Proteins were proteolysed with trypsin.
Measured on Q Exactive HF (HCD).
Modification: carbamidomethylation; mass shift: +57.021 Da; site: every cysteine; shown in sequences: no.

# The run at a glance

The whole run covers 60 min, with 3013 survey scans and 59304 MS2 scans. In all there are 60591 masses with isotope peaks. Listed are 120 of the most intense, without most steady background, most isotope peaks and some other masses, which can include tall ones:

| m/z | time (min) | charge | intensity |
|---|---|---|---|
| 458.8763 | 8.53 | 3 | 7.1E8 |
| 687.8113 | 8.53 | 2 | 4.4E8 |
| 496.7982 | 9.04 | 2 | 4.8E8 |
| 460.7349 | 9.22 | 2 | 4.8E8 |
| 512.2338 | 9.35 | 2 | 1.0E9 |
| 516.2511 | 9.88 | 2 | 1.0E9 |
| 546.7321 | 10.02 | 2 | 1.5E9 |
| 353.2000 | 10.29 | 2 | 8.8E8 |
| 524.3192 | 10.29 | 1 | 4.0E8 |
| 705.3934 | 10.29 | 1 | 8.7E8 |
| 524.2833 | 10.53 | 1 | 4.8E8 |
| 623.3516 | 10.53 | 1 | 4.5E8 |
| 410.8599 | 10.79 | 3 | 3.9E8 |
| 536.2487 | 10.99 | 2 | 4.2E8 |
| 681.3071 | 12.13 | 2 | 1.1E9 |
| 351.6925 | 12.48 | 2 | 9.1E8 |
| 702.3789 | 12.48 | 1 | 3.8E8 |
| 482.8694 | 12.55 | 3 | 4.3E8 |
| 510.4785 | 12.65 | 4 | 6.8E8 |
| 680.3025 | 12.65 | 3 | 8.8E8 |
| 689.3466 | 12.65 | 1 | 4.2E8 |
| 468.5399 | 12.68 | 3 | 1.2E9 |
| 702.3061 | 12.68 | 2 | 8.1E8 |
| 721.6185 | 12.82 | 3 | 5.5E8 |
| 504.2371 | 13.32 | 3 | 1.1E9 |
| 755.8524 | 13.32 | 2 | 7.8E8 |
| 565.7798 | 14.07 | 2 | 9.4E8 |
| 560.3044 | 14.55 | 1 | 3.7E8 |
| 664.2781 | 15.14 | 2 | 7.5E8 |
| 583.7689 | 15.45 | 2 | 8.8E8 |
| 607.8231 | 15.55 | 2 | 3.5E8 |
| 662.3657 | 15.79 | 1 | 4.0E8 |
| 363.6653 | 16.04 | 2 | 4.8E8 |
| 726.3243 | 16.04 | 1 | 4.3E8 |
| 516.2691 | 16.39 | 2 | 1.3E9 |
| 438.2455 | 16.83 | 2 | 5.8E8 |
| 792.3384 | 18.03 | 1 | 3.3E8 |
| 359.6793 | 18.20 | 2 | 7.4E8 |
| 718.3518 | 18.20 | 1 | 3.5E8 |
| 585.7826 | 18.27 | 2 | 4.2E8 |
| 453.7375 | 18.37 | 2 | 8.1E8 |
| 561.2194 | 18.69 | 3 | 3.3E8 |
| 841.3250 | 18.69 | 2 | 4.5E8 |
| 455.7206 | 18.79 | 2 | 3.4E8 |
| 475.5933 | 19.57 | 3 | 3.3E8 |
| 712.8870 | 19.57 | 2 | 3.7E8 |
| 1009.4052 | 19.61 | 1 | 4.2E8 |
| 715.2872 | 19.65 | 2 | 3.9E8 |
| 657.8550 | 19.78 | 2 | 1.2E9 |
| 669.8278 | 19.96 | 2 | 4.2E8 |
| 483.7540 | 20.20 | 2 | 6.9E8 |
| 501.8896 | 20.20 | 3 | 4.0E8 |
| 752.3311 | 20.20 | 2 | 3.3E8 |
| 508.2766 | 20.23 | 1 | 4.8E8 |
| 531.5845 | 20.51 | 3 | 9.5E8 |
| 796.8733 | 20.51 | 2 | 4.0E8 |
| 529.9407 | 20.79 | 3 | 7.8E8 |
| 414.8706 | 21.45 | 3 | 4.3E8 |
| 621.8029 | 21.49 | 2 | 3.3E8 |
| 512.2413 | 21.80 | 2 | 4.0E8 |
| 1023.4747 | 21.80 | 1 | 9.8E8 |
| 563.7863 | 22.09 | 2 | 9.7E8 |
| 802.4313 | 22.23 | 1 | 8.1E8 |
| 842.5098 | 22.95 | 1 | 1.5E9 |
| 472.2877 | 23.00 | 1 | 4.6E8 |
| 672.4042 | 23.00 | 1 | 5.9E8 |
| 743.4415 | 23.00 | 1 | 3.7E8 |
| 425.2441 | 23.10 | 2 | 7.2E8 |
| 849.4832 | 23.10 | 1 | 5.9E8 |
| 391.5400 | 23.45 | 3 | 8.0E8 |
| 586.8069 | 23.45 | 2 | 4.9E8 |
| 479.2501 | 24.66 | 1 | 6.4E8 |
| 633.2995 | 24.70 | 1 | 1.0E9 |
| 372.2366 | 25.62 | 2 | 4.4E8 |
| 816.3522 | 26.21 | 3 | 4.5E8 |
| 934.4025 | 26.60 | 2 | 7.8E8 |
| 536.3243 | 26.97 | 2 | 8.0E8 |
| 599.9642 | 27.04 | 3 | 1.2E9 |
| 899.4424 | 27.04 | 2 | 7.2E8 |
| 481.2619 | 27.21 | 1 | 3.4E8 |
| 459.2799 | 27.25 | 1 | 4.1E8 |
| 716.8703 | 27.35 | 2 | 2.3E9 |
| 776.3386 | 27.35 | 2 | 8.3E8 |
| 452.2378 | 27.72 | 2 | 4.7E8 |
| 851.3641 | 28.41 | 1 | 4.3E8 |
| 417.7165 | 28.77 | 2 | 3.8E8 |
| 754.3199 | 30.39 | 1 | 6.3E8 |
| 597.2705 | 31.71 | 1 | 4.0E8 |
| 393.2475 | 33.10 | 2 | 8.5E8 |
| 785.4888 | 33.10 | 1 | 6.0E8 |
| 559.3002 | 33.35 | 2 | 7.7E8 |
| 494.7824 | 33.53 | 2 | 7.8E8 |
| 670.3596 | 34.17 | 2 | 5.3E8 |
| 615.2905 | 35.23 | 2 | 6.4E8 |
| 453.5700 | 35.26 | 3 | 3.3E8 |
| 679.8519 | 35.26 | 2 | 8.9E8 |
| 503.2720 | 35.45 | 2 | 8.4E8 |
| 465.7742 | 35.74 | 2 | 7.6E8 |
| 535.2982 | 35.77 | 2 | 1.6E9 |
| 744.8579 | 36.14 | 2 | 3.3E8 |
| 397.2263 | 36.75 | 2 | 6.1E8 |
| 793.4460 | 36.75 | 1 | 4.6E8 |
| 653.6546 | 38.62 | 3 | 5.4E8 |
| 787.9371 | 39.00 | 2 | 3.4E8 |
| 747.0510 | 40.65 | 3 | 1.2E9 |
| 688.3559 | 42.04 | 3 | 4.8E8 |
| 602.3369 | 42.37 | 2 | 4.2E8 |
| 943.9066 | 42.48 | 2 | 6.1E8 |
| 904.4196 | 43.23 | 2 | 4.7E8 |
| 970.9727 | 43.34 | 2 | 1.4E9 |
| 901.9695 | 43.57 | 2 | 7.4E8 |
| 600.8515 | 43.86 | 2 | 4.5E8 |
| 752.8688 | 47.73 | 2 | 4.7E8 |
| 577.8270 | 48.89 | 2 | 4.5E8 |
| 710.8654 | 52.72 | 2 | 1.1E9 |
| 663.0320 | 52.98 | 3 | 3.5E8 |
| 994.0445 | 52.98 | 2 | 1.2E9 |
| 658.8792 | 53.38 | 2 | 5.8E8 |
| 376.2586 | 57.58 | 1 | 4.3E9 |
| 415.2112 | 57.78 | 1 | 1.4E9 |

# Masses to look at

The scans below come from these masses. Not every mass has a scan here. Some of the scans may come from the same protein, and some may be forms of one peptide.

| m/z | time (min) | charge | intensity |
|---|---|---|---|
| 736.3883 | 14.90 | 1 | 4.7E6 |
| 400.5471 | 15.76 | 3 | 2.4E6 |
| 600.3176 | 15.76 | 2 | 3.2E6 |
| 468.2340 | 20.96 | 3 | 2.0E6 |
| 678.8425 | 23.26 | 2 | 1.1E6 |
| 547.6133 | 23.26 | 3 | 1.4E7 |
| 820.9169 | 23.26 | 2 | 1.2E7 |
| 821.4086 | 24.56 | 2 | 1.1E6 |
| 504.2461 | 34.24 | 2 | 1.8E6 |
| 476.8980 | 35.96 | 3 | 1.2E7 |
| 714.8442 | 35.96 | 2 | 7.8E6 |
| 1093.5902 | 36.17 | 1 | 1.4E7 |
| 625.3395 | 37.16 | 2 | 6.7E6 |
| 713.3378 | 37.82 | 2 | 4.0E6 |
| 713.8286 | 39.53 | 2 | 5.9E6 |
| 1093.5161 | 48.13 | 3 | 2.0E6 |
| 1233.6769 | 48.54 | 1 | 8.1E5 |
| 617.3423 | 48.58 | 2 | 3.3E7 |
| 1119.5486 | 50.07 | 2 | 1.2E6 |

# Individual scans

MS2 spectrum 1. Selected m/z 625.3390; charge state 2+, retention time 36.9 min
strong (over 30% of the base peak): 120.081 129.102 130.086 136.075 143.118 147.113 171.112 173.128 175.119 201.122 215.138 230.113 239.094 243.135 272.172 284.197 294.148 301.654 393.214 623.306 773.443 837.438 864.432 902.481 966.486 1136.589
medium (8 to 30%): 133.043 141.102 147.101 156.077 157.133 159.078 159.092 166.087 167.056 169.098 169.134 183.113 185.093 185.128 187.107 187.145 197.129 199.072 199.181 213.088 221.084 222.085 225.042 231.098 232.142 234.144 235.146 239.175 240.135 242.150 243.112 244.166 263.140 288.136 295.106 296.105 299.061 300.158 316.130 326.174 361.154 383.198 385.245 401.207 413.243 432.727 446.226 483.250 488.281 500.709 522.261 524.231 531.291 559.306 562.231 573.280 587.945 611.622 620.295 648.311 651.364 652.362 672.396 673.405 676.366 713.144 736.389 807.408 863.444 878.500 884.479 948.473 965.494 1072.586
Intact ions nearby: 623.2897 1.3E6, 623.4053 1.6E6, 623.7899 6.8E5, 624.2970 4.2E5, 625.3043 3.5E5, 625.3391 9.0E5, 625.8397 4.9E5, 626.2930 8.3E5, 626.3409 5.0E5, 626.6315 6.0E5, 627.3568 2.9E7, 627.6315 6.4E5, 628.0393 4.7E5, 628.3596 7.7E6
Shortlist:
1. IGIETLTEVM[Oxidation]K [high]
What each peak is: 129.102 y1-H2O | 130.086 y1-NH3 | 143.118 a2 | 147.113 y1 | 171.112 b2 | 284.197 b3 | 294.148 y2 | 385.245 a4 | 393.214 y3 | 413.243 b4 | 522.261 y4 | 531.291 y9-H2O²⁺ | 559.306 y5-CH4SO | 623.306 y5 | 672.396 y6-CH4SO | 736.389 y6 | 773.443 y7-CH4SO | 837.438 y7 | 902.481 y8-CH4SO | 948.473 y8-H2O | 966.486 y8 | 1072.586 y10-CH4SO | 1136.589 y10

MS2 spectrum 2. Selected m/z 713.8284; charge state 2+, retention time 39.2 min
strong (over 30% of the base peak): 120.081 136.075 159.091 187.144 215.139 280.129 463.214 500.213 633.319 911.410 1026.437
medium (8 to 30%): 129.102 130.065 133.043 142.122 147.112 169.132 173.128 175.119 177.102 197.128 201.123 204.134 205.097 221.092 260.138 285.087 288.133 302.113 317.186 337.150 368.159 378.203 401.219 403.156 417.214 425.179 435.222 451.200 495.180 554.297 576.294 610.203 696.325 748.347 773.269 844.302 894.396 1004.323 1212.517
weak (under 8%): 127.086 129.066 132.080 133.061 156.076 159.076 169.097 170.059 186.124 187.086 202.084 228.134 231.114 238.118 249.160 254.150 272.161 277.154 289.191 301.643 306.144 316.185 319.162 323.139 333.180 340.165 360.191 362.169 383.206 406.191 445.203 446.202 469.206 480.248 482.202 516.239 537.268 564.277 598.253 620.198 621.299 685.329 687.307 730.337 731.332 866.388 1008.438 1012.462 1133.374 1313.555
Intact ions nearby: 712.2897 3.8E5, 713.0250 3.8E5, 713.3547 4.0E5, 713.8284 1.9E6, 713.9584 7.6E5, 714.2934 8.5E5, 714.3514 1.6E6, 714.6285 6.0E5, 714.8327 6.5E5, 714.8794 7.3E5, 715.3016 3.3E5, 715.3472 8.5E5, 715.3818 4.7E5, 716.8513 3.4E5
Shortlist:
1. ITWDYDGIGSN[Deamidated]GK [high]
What each peak is: 129.102 y1-H2O | 136.075 imm(Y) | 147.112 y1 | 159.091 imm(W) | 186.124 y2-H2O | 187.144 a2 | 197.128 b2-H2O | 204.134 y2 | 215.139 b2 | 228.134 GIG internal | 260.138 TW-CO internal | 288.133 TW internal | 302.113 WD internal | 319.162 y3 | 383.206 b3-H2O | 401.219 b3 | 406.191 y4 | 445.203 y5-H2O | 463.214 y5 | 516.239 b4 | 576.294 y6 | 598.253 y11-NH3²⁺ | 633.319 y7 | 730.337 y8-H2O | 748.347 y8 | 911.410 y9 | 1026.437 y10 | 1212.517 y11 | 1313.555 y12

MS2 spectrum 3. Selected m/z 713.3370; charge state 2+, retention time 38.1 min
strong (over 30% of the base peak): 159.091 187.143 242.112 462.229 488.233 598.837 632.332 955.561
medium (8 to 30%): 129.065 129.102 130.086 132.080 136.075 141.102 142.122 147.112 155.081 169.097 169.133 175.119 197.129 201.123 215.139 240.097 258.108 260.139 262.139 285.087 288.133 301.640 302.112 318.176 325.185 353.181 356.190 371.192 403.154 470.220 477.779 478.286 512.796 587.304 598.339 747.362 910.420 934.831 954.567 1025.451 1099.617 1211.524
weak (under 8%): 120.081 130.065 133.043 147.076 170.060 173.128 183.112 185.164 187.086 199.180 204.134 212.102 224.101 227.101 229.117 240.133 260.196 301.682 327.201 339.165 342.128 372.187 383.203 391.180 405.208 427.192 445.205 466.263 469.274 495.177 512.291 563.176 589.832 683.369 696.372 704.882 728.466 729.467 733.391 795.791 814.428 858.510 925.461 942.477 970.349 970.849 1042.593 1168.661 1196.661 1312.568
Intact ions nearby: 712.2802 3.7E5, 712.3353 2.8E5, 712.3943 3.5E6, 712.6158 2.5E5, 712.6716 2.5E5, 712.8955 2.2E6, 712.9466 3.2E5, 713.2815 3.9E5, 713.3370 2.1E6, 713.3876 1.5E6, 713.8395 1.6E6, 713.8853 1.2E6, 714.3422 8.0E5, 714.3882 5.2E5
Compared with scan 2, the neutral mass is about 0.98 Da lighter. Shared peaks include scan 2's b2, y1 and y2. Moved by the same mass: that scan's y3 to 318.176, y4 to 405.208, y5 to 462.229, y7 to 632.332, y8 to 747.362.
Shortlist:
1. ITWDYDGIGSNGK [high]
What each peak is: 129.102 y1-H2O | 130.086 y1-NH3 | 136.075 imm(Y) | 147.112 y1 | 159.091 imm(W) | 187.143 a2 | 197.129 b2-H2O | 204.134 y2 | 215.139 b2 | 318.176 y3 | 372.187 IGSN internal | 383.203 b3-H2O | 405.208 y4 | 445.205 y5-NH3 | 462.229 y5 | 632.332 y7 | 747.362 y8 | 910.420 y9 | 1025.451 y10 | 1211.524 y11 | 1312.568 y12

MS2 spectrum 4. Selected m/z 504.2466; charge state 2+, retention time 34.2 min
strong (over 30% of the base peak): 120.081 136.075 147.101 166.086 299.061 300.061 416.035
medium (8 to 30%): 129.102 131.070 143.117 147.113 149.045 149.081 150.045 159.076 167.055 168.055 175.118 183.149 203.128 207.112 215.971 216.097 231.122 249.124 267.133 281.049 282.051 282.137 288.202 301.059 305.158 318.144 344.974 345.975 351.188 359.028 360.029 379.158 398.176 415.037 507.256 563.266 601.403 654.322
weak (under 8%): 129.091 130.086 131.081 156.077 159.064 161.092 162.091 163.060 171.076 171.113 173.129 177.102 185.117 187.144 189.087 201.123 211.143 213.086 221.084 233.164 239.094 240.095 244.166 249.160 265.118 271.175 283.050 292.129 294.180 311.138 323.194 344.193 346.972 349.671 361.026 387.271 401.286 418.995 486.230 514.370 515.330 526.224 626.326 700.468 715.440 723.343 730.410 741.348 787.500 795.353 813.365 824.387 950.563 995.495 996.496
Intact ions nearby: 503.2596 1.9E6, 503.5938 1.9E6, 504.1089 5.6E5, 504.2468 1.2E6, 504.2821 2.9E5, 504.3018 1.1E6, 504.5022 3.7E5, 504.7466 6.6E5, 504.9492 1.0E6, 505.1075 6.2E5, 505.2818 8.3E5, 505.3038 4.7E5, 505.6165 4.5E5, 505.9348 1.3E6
Shortlist:
1. KSQYFSTF [medium]
What each peak is: 120.081 imm(F) | 136.075 imm(Y) | 166.086 y1 | 249.124 y2-H2O | 267.133 y2 | 344.193 b3 | 379.158 SQY internal | 507.256 b4 | 626.326 a5 | 654.322 b5 | 723.343 b6-H2O | 824.387 b7-H2O

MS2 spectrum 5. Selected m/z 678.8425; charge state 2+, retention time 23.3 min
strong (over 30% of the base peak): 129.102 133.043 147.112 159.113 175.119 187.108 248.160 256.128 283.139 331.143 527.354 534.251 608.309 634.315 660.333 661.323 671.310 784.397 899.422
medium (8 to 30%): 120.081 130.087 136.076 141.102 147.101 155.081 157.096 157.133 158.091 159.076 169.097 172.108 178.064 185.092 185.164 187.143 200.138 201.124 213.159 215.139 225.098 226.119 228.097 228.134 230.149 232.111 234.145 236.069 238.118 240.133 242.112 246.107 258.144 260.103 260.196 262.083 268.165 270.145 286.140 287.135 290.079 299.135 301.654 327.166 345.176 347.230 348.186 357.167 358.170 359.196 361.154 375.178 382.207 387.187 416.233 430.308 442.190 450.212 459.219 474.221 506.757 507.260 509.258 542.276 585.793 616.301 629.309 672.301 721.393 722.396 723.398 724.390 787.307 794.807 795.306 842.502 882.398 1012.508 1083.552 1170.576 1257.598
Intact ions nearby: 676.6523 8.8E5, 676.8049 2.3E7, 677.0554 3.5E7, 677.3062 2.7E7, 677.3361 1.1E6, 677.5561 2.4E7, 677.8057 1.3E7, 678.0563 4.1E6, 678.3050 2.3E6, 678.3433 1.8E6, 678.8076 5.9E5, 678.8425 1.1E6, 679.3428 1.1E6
Shortlist:
1. VSSAIDLHGENSK [high]
What each peak is: 129.102 y1-H2O | 130.087 y1-NH3 | 147.112 y1 | 159.113 a2 | 169.097 b2-H2O | 187.108 b2 | 228.097 SSA-H2O internal | 234.145 y2 | 246.107 SSA internal | 256.128 b3-H2O | 327.166 b4-H2O | 345.176 b4 | 348.186 y3 | 387.187 SAID internal | 450.212 y8²⁺ | 459.219 y4-H2O | 506.757 y9²⁺ | 534.251 y5 | 542.276 y10²⁺ | 585.793 y11²⁺ | 629.309 y12²⁺ | 671.310 y6 | 784.397 y7 | 882.398 y8-NH3 | 899.422 y8 | 1012.508 y9 | 1083.552 y10 | 1170.576 y11 | 1257.598 y12

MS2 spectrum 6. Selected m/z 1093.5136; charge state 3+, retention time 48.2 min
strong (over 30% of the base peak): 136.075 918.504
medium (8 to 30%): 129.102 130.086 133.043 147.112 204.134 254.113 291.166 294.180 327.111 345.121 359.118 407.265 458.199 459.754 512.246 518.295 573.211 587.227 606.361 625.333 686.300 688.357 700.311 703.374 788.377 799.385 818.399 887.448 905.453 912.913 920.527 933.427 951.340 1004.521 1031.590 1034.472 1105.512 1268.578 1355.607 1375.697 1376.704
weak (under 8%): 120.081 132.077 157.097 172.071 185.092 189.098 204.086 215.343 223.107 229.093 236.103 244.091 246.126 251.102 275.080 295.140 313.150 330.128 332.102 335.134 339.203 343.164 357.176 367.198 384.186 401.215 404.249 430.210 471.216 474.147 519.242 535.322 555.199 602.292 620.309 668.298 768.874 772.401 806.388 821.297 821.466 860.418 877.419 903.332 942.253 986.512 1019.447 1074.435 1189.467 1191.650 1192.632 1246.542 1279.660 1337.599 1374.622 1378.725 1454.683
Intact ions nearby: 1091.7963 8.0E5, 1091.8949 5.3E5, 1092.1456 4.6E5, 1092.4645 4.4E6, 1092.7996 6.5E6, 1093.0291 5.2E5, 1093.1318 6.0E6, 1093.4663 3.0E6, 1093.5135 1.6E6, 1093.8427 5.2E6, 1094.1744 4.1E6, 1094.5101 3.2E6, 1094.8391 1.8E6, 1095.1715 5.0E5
Shortlist:
1. LGYGGATWVVYDENNNAVSYATDDGQNLSGK [fairly high]
What each peak is: 129.102 y1-H2O | 130.086 y1-NH3 | 136.075 imm(Y) | 147.112 y1 | 204.134 y2 | 291.166 y3 | 335.134 GYGG internal | 359.118 DEN internal | 404.249 y4 | 430.210 b5-H2O | 518.295 y5 | 602.292 b7-H2O | 620.309 b7 | 703.374 y7 | 788.377 b8-H2O | 806.388 b8 | 818.399 y8 | 887.448 b9-H2O | 905.453 b9 | 933.427 y9 | 986.512 b10-H2O | 1004.521 b10 | 1034.472 y10 | 1105.512 y11 | 1268.578 y12 | 1337.599 y13-H2O | 1355.607 y13 | 1454.683 y14

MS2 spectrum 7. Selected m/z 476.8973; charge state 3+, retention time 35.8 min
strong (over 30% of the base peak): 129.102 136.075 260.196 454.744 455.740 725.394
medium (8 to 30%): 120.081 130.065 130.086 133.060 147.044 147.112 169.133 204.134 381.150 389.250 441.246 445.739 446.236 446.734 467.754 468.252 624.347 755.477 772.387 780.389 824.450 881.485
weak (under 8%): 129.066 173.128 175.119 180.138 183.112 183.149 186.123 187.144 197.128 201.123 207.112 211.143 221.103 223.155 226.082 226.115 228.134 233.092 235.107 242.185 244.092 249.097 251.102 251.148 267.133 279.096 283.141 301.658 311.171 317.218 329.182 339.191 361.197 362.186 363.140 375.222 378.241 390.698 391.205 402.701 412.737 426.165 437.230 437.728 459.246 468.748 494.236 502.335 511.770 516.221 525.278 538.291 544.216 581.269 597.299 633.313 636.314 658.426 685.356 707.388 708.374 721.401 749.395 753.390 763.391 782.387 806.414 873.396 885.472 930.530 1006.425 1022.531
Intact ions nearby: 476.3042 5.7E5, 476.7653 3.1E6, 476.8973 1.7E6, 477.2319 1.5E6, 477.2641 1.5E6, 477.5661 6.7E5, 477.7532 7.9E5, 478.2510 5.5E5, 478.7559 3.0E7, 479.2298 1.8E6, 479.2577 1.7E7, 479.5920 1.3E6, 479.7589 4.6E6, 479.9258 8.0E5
Shortlist:
1. YDQHLSFYDLK [high]
What each peak is: 120.081 imm(F) | 129.102 y1-H2O | 130.086 y1-NH3 | 136.075 imm(Y) | 147.112 y1 | 242.185 y2-H2O | 251.102 a2 | 260.196 y2 | 279.096 b2 | 375.222 y3 | 381.150 DQH internal | 426.165 FYD internal | 494.236 DQHL internal | 511.770 y8²⁺ | 516.221 a4 | 538.291 y4 | 544.216 b4 | 633.313 y10²⁺ | 685.356 y5 | 772.387 y6 | 873.396 b7-H2O | 885.472 y7 | 1022.531 y8

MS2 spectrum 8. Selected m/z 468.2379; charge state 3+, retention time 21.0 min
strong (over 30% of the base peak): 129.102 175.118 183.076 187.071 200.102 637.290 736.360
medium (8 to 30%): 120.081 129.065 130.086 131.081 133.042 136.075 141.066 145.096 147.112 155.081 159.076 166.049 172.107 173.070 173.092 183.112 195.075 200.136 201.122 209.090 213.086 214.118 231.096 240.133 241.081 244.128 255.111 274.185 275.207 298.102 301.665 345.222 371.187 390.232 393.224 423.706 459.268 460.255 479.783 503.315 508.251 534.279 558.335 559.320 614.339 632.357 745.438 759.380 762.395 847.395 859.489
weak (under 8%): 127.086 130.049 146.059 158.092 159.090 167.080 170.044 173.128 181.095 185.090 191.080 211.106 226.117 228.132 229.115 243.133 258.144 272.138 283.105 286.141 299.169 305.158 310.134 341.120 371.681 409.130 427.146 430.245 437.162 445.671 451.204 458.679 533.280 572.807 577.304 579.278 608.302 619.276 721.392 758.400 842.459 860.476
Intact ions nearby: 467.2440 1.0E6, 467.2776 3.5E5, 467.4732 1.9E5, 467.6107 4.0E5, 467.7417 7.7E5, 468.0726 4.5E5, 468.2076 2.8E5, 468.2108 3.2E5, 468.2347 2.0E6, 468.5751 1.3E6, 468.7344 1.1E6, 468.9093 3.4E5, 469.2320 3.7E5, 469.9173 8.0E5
Shortlist:
1. EEGEVNIELDKK [fairly high]
What each peak is: 129.102 y1-H2O | 130.086 y1-NH3 | 147.112 y1 | 231.096 a2 | 241.081 b2-H2O | 275.207 y2 | 298.102 b3-H2O | 390.232 y3 | 427.146 b4-H2O | 430.245 y7²⁺ | 479.783 y8²⁺ | 503.315 y4 | 572.807 y10²⁺ | 614.339 y5-H2O | 632.357 y5 | 745.438 y6 | 842.459 y7-NH3 | 859.489 y7

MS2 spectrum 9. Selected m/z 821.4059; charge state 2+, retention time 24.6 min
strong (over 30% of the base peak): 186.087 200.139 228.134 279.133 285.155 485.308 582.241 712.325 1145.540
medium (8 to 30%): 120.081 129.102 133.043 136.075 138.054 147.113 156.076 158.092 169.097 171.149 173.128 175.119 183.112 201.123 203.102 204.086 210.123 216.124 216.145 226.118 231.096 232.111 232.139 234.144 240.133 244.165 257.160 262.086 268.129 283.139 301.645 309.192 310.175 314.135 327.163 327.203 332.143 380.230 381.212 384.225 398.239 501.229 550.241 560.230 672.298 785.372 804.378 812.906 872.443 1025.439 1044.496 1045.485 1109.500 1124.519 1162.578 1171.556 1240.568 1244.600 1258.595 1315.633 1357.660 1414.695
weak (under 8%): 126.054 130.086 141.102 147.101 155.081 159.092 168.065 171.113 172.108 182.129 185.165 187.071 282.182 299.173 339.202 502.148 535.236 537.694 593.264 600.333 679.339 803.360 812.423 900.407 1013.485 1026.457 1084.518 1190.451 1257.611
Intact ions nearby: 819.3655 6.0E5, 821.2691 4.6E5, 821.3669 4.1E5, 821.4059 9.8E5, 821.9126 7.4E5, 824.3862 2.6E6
Shortlist:
1. NAVVSSAIDLHGEN[Deamidated]SK [fairly high]
What each peak is: 129.102 y1-H2O | 130.086 y1-NH3 | 147.113 y1 | 158.092 a2 | 186.087 b2 | 234.144 y2 | 257.160 a3 | 268.129 b3-NH3 | 285.155 b3 | 332.143 y3-NH3 | 384.225 b4 | 535.236 y5 | 672.298 y6 | 679.339 y13²⁺ | 785.372 y7 | 812.906 p-NH3²⁺ | 900.407 y8 | 1013.485 y9 | 1084.518 y10 | 1171.556 y11 | 1240.568 y12-H2O | 1258.595 y12 | 1357.660 y13

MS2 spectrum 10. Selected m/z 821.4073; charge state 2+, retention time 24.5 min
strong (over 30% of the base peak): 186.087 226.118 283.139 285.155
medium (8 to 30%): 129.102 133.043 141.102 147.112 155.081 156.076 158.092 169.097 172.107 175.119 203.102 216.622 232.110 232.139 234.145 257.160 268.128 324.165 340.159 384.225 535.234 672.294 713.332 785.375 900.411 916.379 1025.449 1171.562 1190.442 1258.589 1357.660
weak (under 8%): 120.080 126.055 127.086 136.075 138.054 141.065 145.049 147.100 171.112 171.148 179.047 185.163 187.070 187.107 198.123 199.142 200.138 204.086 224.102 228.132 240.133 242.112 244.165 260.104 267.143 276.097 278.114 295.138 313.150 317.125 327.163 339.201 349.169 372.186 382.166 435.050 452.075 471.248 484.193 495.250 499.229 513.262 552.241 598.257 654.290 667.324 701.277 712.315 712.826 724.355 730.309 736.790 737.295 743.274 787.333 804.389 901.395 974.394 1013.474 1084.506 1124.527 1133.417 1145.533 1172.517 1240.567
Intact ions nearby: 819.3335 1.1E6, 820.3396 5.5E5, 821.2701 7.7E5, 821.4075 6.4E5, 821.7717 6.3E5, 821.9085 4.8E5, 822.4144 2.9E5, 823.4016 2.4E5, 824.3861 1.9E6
The same precursor as scan 9 and at about the same time. The peaks in common include scan 9's y6, y7, y8, y9, y10, y11, y12 and y13.
Shortlist:
1. NAVVSSAIDLHGEN[Deamidated]SK [high]
What each peak is: 129.102 y1-H2O | 147.112 y1 | 158.092 a2 | 169.097 VS-H2O internal | 171.112 AV internal | 171.148 VV-CO internal | 186.087 b2 | 187.070 GE internal | 187.107 VS internal | 199.142 VV internal | 234.145 y2 | 257.160 a3 | 267.143 b3-H2O | 268.128 b3-NH3 | 285.155 b3 | 349.169 y3 | 384.225 b4 | 471.248 b5 | 535.234 y5 | 654.290 y6-H2O | 672.294 y6 | 785.375 y7 | 900.411 y8 | 1013.474 y9 | 1084.506 y10 | 1171.562 y11 | 1240.567 y12-H2O | 1258.589 y12 | 1357.660 y13

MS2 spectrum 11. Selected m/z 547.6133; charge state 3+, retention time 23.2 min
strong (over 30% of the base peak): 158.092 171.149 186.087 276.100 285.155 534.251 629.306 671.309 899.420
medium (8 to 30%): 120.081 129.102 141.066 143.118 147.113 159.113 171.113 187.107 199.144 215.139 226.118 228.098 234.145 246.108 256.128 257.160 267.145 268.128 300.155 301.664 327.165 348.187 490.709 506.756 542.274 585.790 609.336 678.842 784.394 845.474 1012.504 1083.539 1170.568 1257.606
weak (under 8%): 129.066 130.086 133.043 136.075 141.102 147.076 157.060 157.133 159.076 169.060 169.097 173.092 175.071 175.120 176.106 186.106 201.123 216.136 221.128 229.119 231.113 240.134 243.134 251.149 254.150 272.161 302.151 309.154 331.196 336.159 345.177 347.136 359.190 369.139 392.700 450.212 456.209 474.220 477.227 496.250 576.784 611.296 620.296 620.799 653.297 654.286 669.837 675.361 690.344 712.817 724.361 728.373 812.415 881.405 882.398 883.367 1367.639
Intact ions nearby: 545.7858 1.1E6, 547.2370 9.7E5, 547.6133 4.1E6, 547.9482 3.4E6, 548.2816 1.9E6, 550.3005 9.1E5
Compared with scan 9, the neutral mass is about 0.98 Da lighter. Recurring here: scan 9's b2, b3, y1 and y2. Moved by the same mass: scan 9's y5 to 534.251, y6 to 671.309, y7 to 784.394, y8 to 899.420, y9 to 1012.504.
Shortlist:
1. NAVVSSAIDLHGENSK [high]
What each peak is: 129.102 y1-H2O | 130.086 y1-NH3 | 141.066 SA-H2O internal | 143.118 AV-CO internal | 147.076 SS-CO internal | 147.113 y1 | 157.060 SS-H2O internal | 158.092 a2 | 159.076 SA internal | 159.113 VS-CO internal | 169.060 b2-NH3 | 169.097 VS-H2O internal | 171.113 AV internal | 171.149 VV-CO internal | 175.071 SS internal | 186.087 b2 | 187.107 VS internal | 199.144 VV internal | 201.123 ID-CO internal | 216.136 y2-H2O | 228.098 SSA-H2O internal | 229.119 ID internal | 234.145 y2 | 246.108 SSA internal | 251.149 LH internal | 254.150 SAI-H2O internal | 257.160 a3 | 267.145 b3-H2O | 268.128 b3-NH3 | 272.161 SAI internal | 285.155 b3 | 300.155 AID internal | 336.159 y6²⁺ | 345.177 VSSA internal | 348.187 y3 | 359.190 SSAI internal | 392.700 y7²⁺ | 450.212 y8²⁺ | 477.227 y4 | 506.756 y9²⁺ | 534.251 y5 | 542.274 y10²⁺ | 576.784 y11-H2O²⁺ | 585.790 y11²⁺ | 620.296 y12-H2O²⁺ | 620.799 y12-H2O²⁺+i | 629.306 y12²⁺ | 653.297 y6-H2O | 654.286 y6-NH3 | 669.837 y13-H2O²⁺ | 671.309 y6 | 678.842 y13²⁺ | 728.373 y14²⁺ | 784.394 y7 | 881.405 y8-H2O | 882.398 y8-NH3 | 899.420 y8 | 1012.504 y9 | 1083.539 y10 | 1170.568 y11 | 1257.606 y12

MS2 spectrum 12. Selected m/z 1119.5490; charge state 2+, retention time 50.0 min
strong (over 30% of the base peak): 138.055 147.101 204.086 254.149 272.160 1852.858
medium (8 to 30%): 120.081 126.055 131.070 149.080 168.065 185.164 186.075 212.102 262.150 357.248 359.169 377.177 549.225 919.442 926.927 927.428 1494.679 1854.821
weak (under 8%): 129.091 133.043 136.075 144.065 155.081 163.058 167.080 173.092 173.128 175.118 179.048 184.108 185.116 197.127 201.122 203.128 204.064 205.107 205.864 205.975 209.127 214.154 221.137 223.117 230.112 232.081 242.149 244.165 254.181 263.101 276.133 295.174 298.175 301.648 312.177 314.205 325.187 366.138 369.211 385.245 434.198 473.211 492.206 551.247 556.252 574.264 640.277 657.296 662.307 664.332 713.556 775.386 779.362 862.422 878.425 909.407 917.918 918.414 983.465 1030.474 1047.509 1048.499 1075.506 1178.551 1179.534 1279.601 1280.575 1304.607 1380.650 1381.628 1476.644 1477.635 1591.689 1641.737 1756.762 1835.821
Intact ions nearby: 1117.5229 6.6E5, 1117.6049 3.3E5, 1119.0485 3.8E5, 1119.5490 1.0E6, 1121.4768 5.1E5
Shortlist:
1. ATVIPNFNTTMQGSLLGDDSR as its M+1 isotope [high]
What each peak is: 120.081 imm(F) | 155.081 b2-H2O | 173.092 b2 | 173.128 TV-CO internal | 175.118 y1 | 184.108 PN-CO internal | 201.122 TV internal | 212.102 PN internal | 244.165 a3 | 254.149 b3-H2O | 262.150 y2 | 272.160 b3 | 314.205 TVI internal | 325.187 IPN internal | 357.248 a4 | 359.169 y3-H2O | 377.177 y3 | 385.245 b4 | 473.211 PNFN internal | 492.206 y4 | 549.225 y5 | 574.264 PNFNT internal | 662.307 y6 | 775.386 y7 | 862.422 y8 | 917.918 y17-H2O²⁺ | 918.414 y17-NH3²⁺ | 919.442 y9 | 926.927 y17²⁺ | 927.428 y17²⁺+i | 983.465 y18²⁺ | 1030.474 y10-NH3 | 1047.509 y10 | 1178.551 y11 | 1279.601 y12 | 1380.650 y13 | 1477.635 y14-NH3 | 1494.679 y14 | 1641.737 y15 | 1835.821 y17-NH3 | 1852.858 y17

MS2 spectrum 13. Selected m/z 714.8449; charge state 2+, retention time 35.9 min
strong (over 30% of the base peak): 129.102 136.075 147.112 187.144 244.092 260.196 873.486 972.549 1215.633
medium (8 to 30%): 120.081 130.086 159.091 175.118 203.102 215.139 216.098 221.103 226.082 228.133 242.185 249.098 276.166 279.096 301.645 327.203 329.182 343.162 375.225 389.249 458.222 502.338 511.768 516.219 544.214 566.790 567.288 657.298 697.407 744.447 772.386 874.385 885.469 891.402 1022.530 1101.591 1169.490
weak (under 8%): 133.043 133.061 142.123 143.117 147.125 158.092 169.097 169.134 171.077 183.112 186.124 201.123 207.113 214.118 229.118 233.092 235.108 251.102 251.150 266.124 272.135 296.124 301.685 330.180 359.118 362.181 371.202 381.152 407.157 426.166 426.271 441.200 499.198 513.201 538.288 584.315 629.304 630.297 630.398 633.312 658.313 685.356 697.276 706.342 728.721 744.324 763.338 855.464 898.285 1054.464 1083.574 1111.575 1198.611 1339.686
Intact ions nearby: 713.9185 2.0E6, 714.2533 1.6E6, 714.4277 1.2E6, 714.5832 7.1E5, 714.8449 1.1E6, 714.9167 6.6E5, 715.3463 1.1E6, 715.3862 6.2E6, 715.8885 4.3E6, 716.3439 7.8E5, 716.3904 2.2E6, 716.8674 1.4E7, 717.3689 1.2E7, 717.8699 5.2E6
Same neutral mass as scan 7, in a different charge state and at about the same time. Recurring here: that scan's y3, y4, y5, y6, y7, y8, y8²⁺ and y10²⁺.
Shortlist:
1. YDQHLSFYDLK [high]
What each peak is: 120.081 imm(F) | 129.102 y1-H2O | 130.086 y1-NH3 | 136.075 imm(Y) | 147.112 y1 | 242.185 y2-H2O | 251.102 a2 | 260.196 y2 | 279.096 b2 | 375.225 y3 | 381.152 DQH internal | 407.157 b3 | 426.166 FYD internal | 511.768 y8²⁺ | 513.201 SFYD internal | 516.219 a4 | 538.288 y4 | 544.214 b4 | 566.790 y9-H2O²⁺ | 567.288 y9-NH3²⁺ | 629.304 a5 | 633.312 y10²⁺ | 657.298 b5 | 685.356 y5 | 744.324 b6 | 772.386 y6 | 885.469 y7 | 891.402 b7 | 1022.530 y8 | 1054.464 b8 | 1169.490 b9

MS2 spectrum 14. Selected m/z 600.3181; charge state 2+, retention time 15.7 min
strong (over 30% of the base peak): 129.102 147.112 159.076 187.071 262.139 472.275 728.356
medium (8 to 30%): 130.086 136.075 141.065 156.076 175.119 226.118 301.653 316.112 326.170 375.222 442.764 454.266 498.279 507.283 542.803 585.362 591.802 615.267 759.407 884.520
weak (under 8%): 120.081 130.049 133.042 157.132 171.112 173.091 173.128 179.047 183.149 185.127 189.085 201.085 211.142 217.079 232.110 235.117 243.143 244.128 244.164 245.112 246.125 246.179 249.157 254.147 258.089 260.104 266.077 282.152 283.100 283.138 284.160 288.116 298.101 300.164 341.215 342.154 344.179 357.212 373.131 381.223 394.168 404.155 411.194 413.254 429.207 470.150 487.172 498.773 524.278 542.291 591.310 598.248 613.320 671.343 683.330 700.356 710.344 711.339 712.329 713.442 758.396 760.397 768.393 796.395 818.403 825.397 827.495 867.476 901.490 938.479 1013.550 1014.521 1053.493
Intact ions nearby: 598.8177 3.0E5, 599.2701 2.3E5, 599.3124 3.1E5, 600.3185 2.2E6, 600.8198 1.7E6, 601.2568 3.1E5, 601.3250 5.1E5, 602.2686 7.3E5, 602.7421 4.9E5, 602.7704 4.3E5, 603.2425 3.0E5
Shortlist:
1. DAEGNKIPLDK [high]
What each peak is: 129.102 y1-H2O | 130.086 y1-NH3 | 147.112 y1 | 159.076 a2 | 173.091 AE-CO internal | 183.149 IP-CO internal | 187.071 b2 | 201.085 AE internal | 211.142 IP internal | 243.143 NK internal | 244.128 y2-H2O | 245.112 y2-NH3 | 262.139 y2 | 288.116 a3 | 298.101 b3-H2O | 300.164 GNK internal | 316.112 b3 | 326.170 PLD internal | 357.212 y3-H2O | 373.131 b4 | 375.222 y3 | 429.207 EGNK internal | 442.764 y8²⁺ | 454.266 y4-H2O | 470.150 b5-NH3 | 472.275 y4 | 487.172 b5 | 498.279 y9-H2O²⁺ | 498.773 y9-NH3²⁺ | 507.283 y9²⁺ | 542.803 y10²⁺ | 585.362 y5 | 591.310 p-H2O²⁺ | 591.802 p-NH3²⁺ | 598.248 b6-NH3 | 615.267 b6 | 700.356 a7 | 710.344 b7-H2O | 711.339 b7-NH3 | 713.442 y6 | 728.356 b7 | 825.397 b8 | 827.495 y7 | 867.476 y8-NH3 | 884.520 y8 | 938.479 b9 | 1013.550 y9

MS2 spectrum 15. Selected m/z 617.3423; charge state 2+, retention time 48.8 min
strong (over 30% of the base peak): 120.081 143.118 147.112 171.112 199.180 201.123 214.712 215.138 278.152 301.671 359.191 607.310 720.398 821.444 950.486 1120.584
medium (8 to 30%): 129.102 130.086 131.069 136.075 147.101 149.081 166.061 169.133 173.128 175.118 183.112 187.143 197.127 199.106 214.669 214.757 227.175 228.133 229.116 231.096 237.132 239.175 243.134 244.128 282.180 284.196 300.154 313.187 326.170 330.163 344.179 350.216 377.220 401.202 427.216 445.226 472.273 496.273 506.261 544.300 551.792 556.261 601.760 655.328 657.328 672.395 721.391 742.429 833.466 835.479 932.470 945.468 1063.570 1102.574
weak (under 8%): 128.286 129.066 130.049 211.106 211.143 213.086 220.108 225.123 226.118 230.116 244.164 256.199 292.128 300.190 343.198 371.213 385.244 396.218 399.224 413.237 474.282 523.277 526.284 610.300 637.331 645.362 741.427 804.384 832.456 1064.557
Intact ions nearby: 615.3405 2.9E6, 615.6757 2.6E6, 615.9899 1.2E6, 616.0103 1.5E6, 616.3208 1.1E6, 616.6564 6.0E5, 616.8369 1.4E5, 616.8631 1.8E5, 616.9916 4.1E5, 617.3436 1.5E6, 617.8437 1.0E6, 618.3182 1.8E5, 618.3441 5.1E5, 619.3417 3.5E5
Against scan 1, the neutral mass is about 15.99 Da lighter. Recurring here: scan 1's b2, b3, b4 and y1. Shifted by that mass: scan 1's y2 to 278.152, y3 to 377.220, y4 to 506.261, y5 to 607.310, y6 to 720.398.
Shortlist:
1. IGIETLTEVMK [high]
What each peak is: 129.102 y1-H2O | 130.086 y1-NH3 | 143.118 a2 | 147.112 y1 | 171.112 b2 | 256.199 a3 | 278.152 y2 | 284.196 b3 | 300.154 GIE internal | 326.170 IET-H2O internal | 330.163 TEV internal | 344.179 IET internal | 377.220 y3 | 385.244 a4 | 401.202 GIET internal | 413.237 b4 | 445.226 ETLT internal | 496.273 b5-H2O | 506.261 y4 | 523.277 y9-H2O²⁺ | 551.792 y10-H2O²⁺ | 607.310 y5 | 720.398 y6 | 821.444 y7 | 932.470 y8-H2O | 950.486 y8 | 1063.570 y9 | 1102.574 y10-H2O | 1120.584 y10

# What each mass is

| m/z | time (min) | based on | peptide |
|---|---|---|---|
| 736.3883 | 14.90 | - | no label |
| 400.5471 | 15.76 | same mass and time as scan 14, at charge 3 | DAEGNKIPLDK |
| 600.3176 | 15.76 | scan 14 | DAEGNKIPLDK |
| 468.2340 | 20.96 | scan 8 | EEGEVNIELDKK |
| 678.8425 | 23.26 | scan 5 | VSSAIDLHGENSK |
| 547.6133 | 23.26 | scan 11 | NAVVSSAIDLHGENSK |
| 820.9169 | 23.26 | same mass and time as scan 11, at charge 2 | NAVVSSAIDLHGENSK |
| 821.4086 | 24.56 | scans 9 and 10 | NAVVSSAIDLHGEN[Deamidated]SK |
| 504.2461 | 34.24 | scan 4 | KSQYFSTF (uncertain) |
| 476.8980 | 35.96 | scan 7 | YDQHLSFYDLK |
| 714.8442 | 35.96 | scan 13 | YDQHLSFYDLK |
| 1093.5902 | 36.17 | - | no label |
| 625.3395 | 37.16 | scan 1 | IGIETLTEVM[Oxidation]K |
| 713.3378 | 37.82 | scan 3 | ITWDYDGIGSNGK |
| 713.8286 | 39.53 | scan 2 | ITWDYDGIGSN[Deamidated]GK |
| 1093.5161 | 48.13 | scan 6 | LGYGGATWVVYDENNNAVSYATDDGQNLSGK |
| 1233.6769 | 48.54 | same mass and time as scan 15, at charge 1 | IGIETLTEVMK |
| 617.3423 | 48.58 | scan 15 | IGIETLTEVMK |
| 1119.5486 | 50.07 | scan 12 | ATVIPNFNTTMQGSLLGDDSR as its M+1 isotope |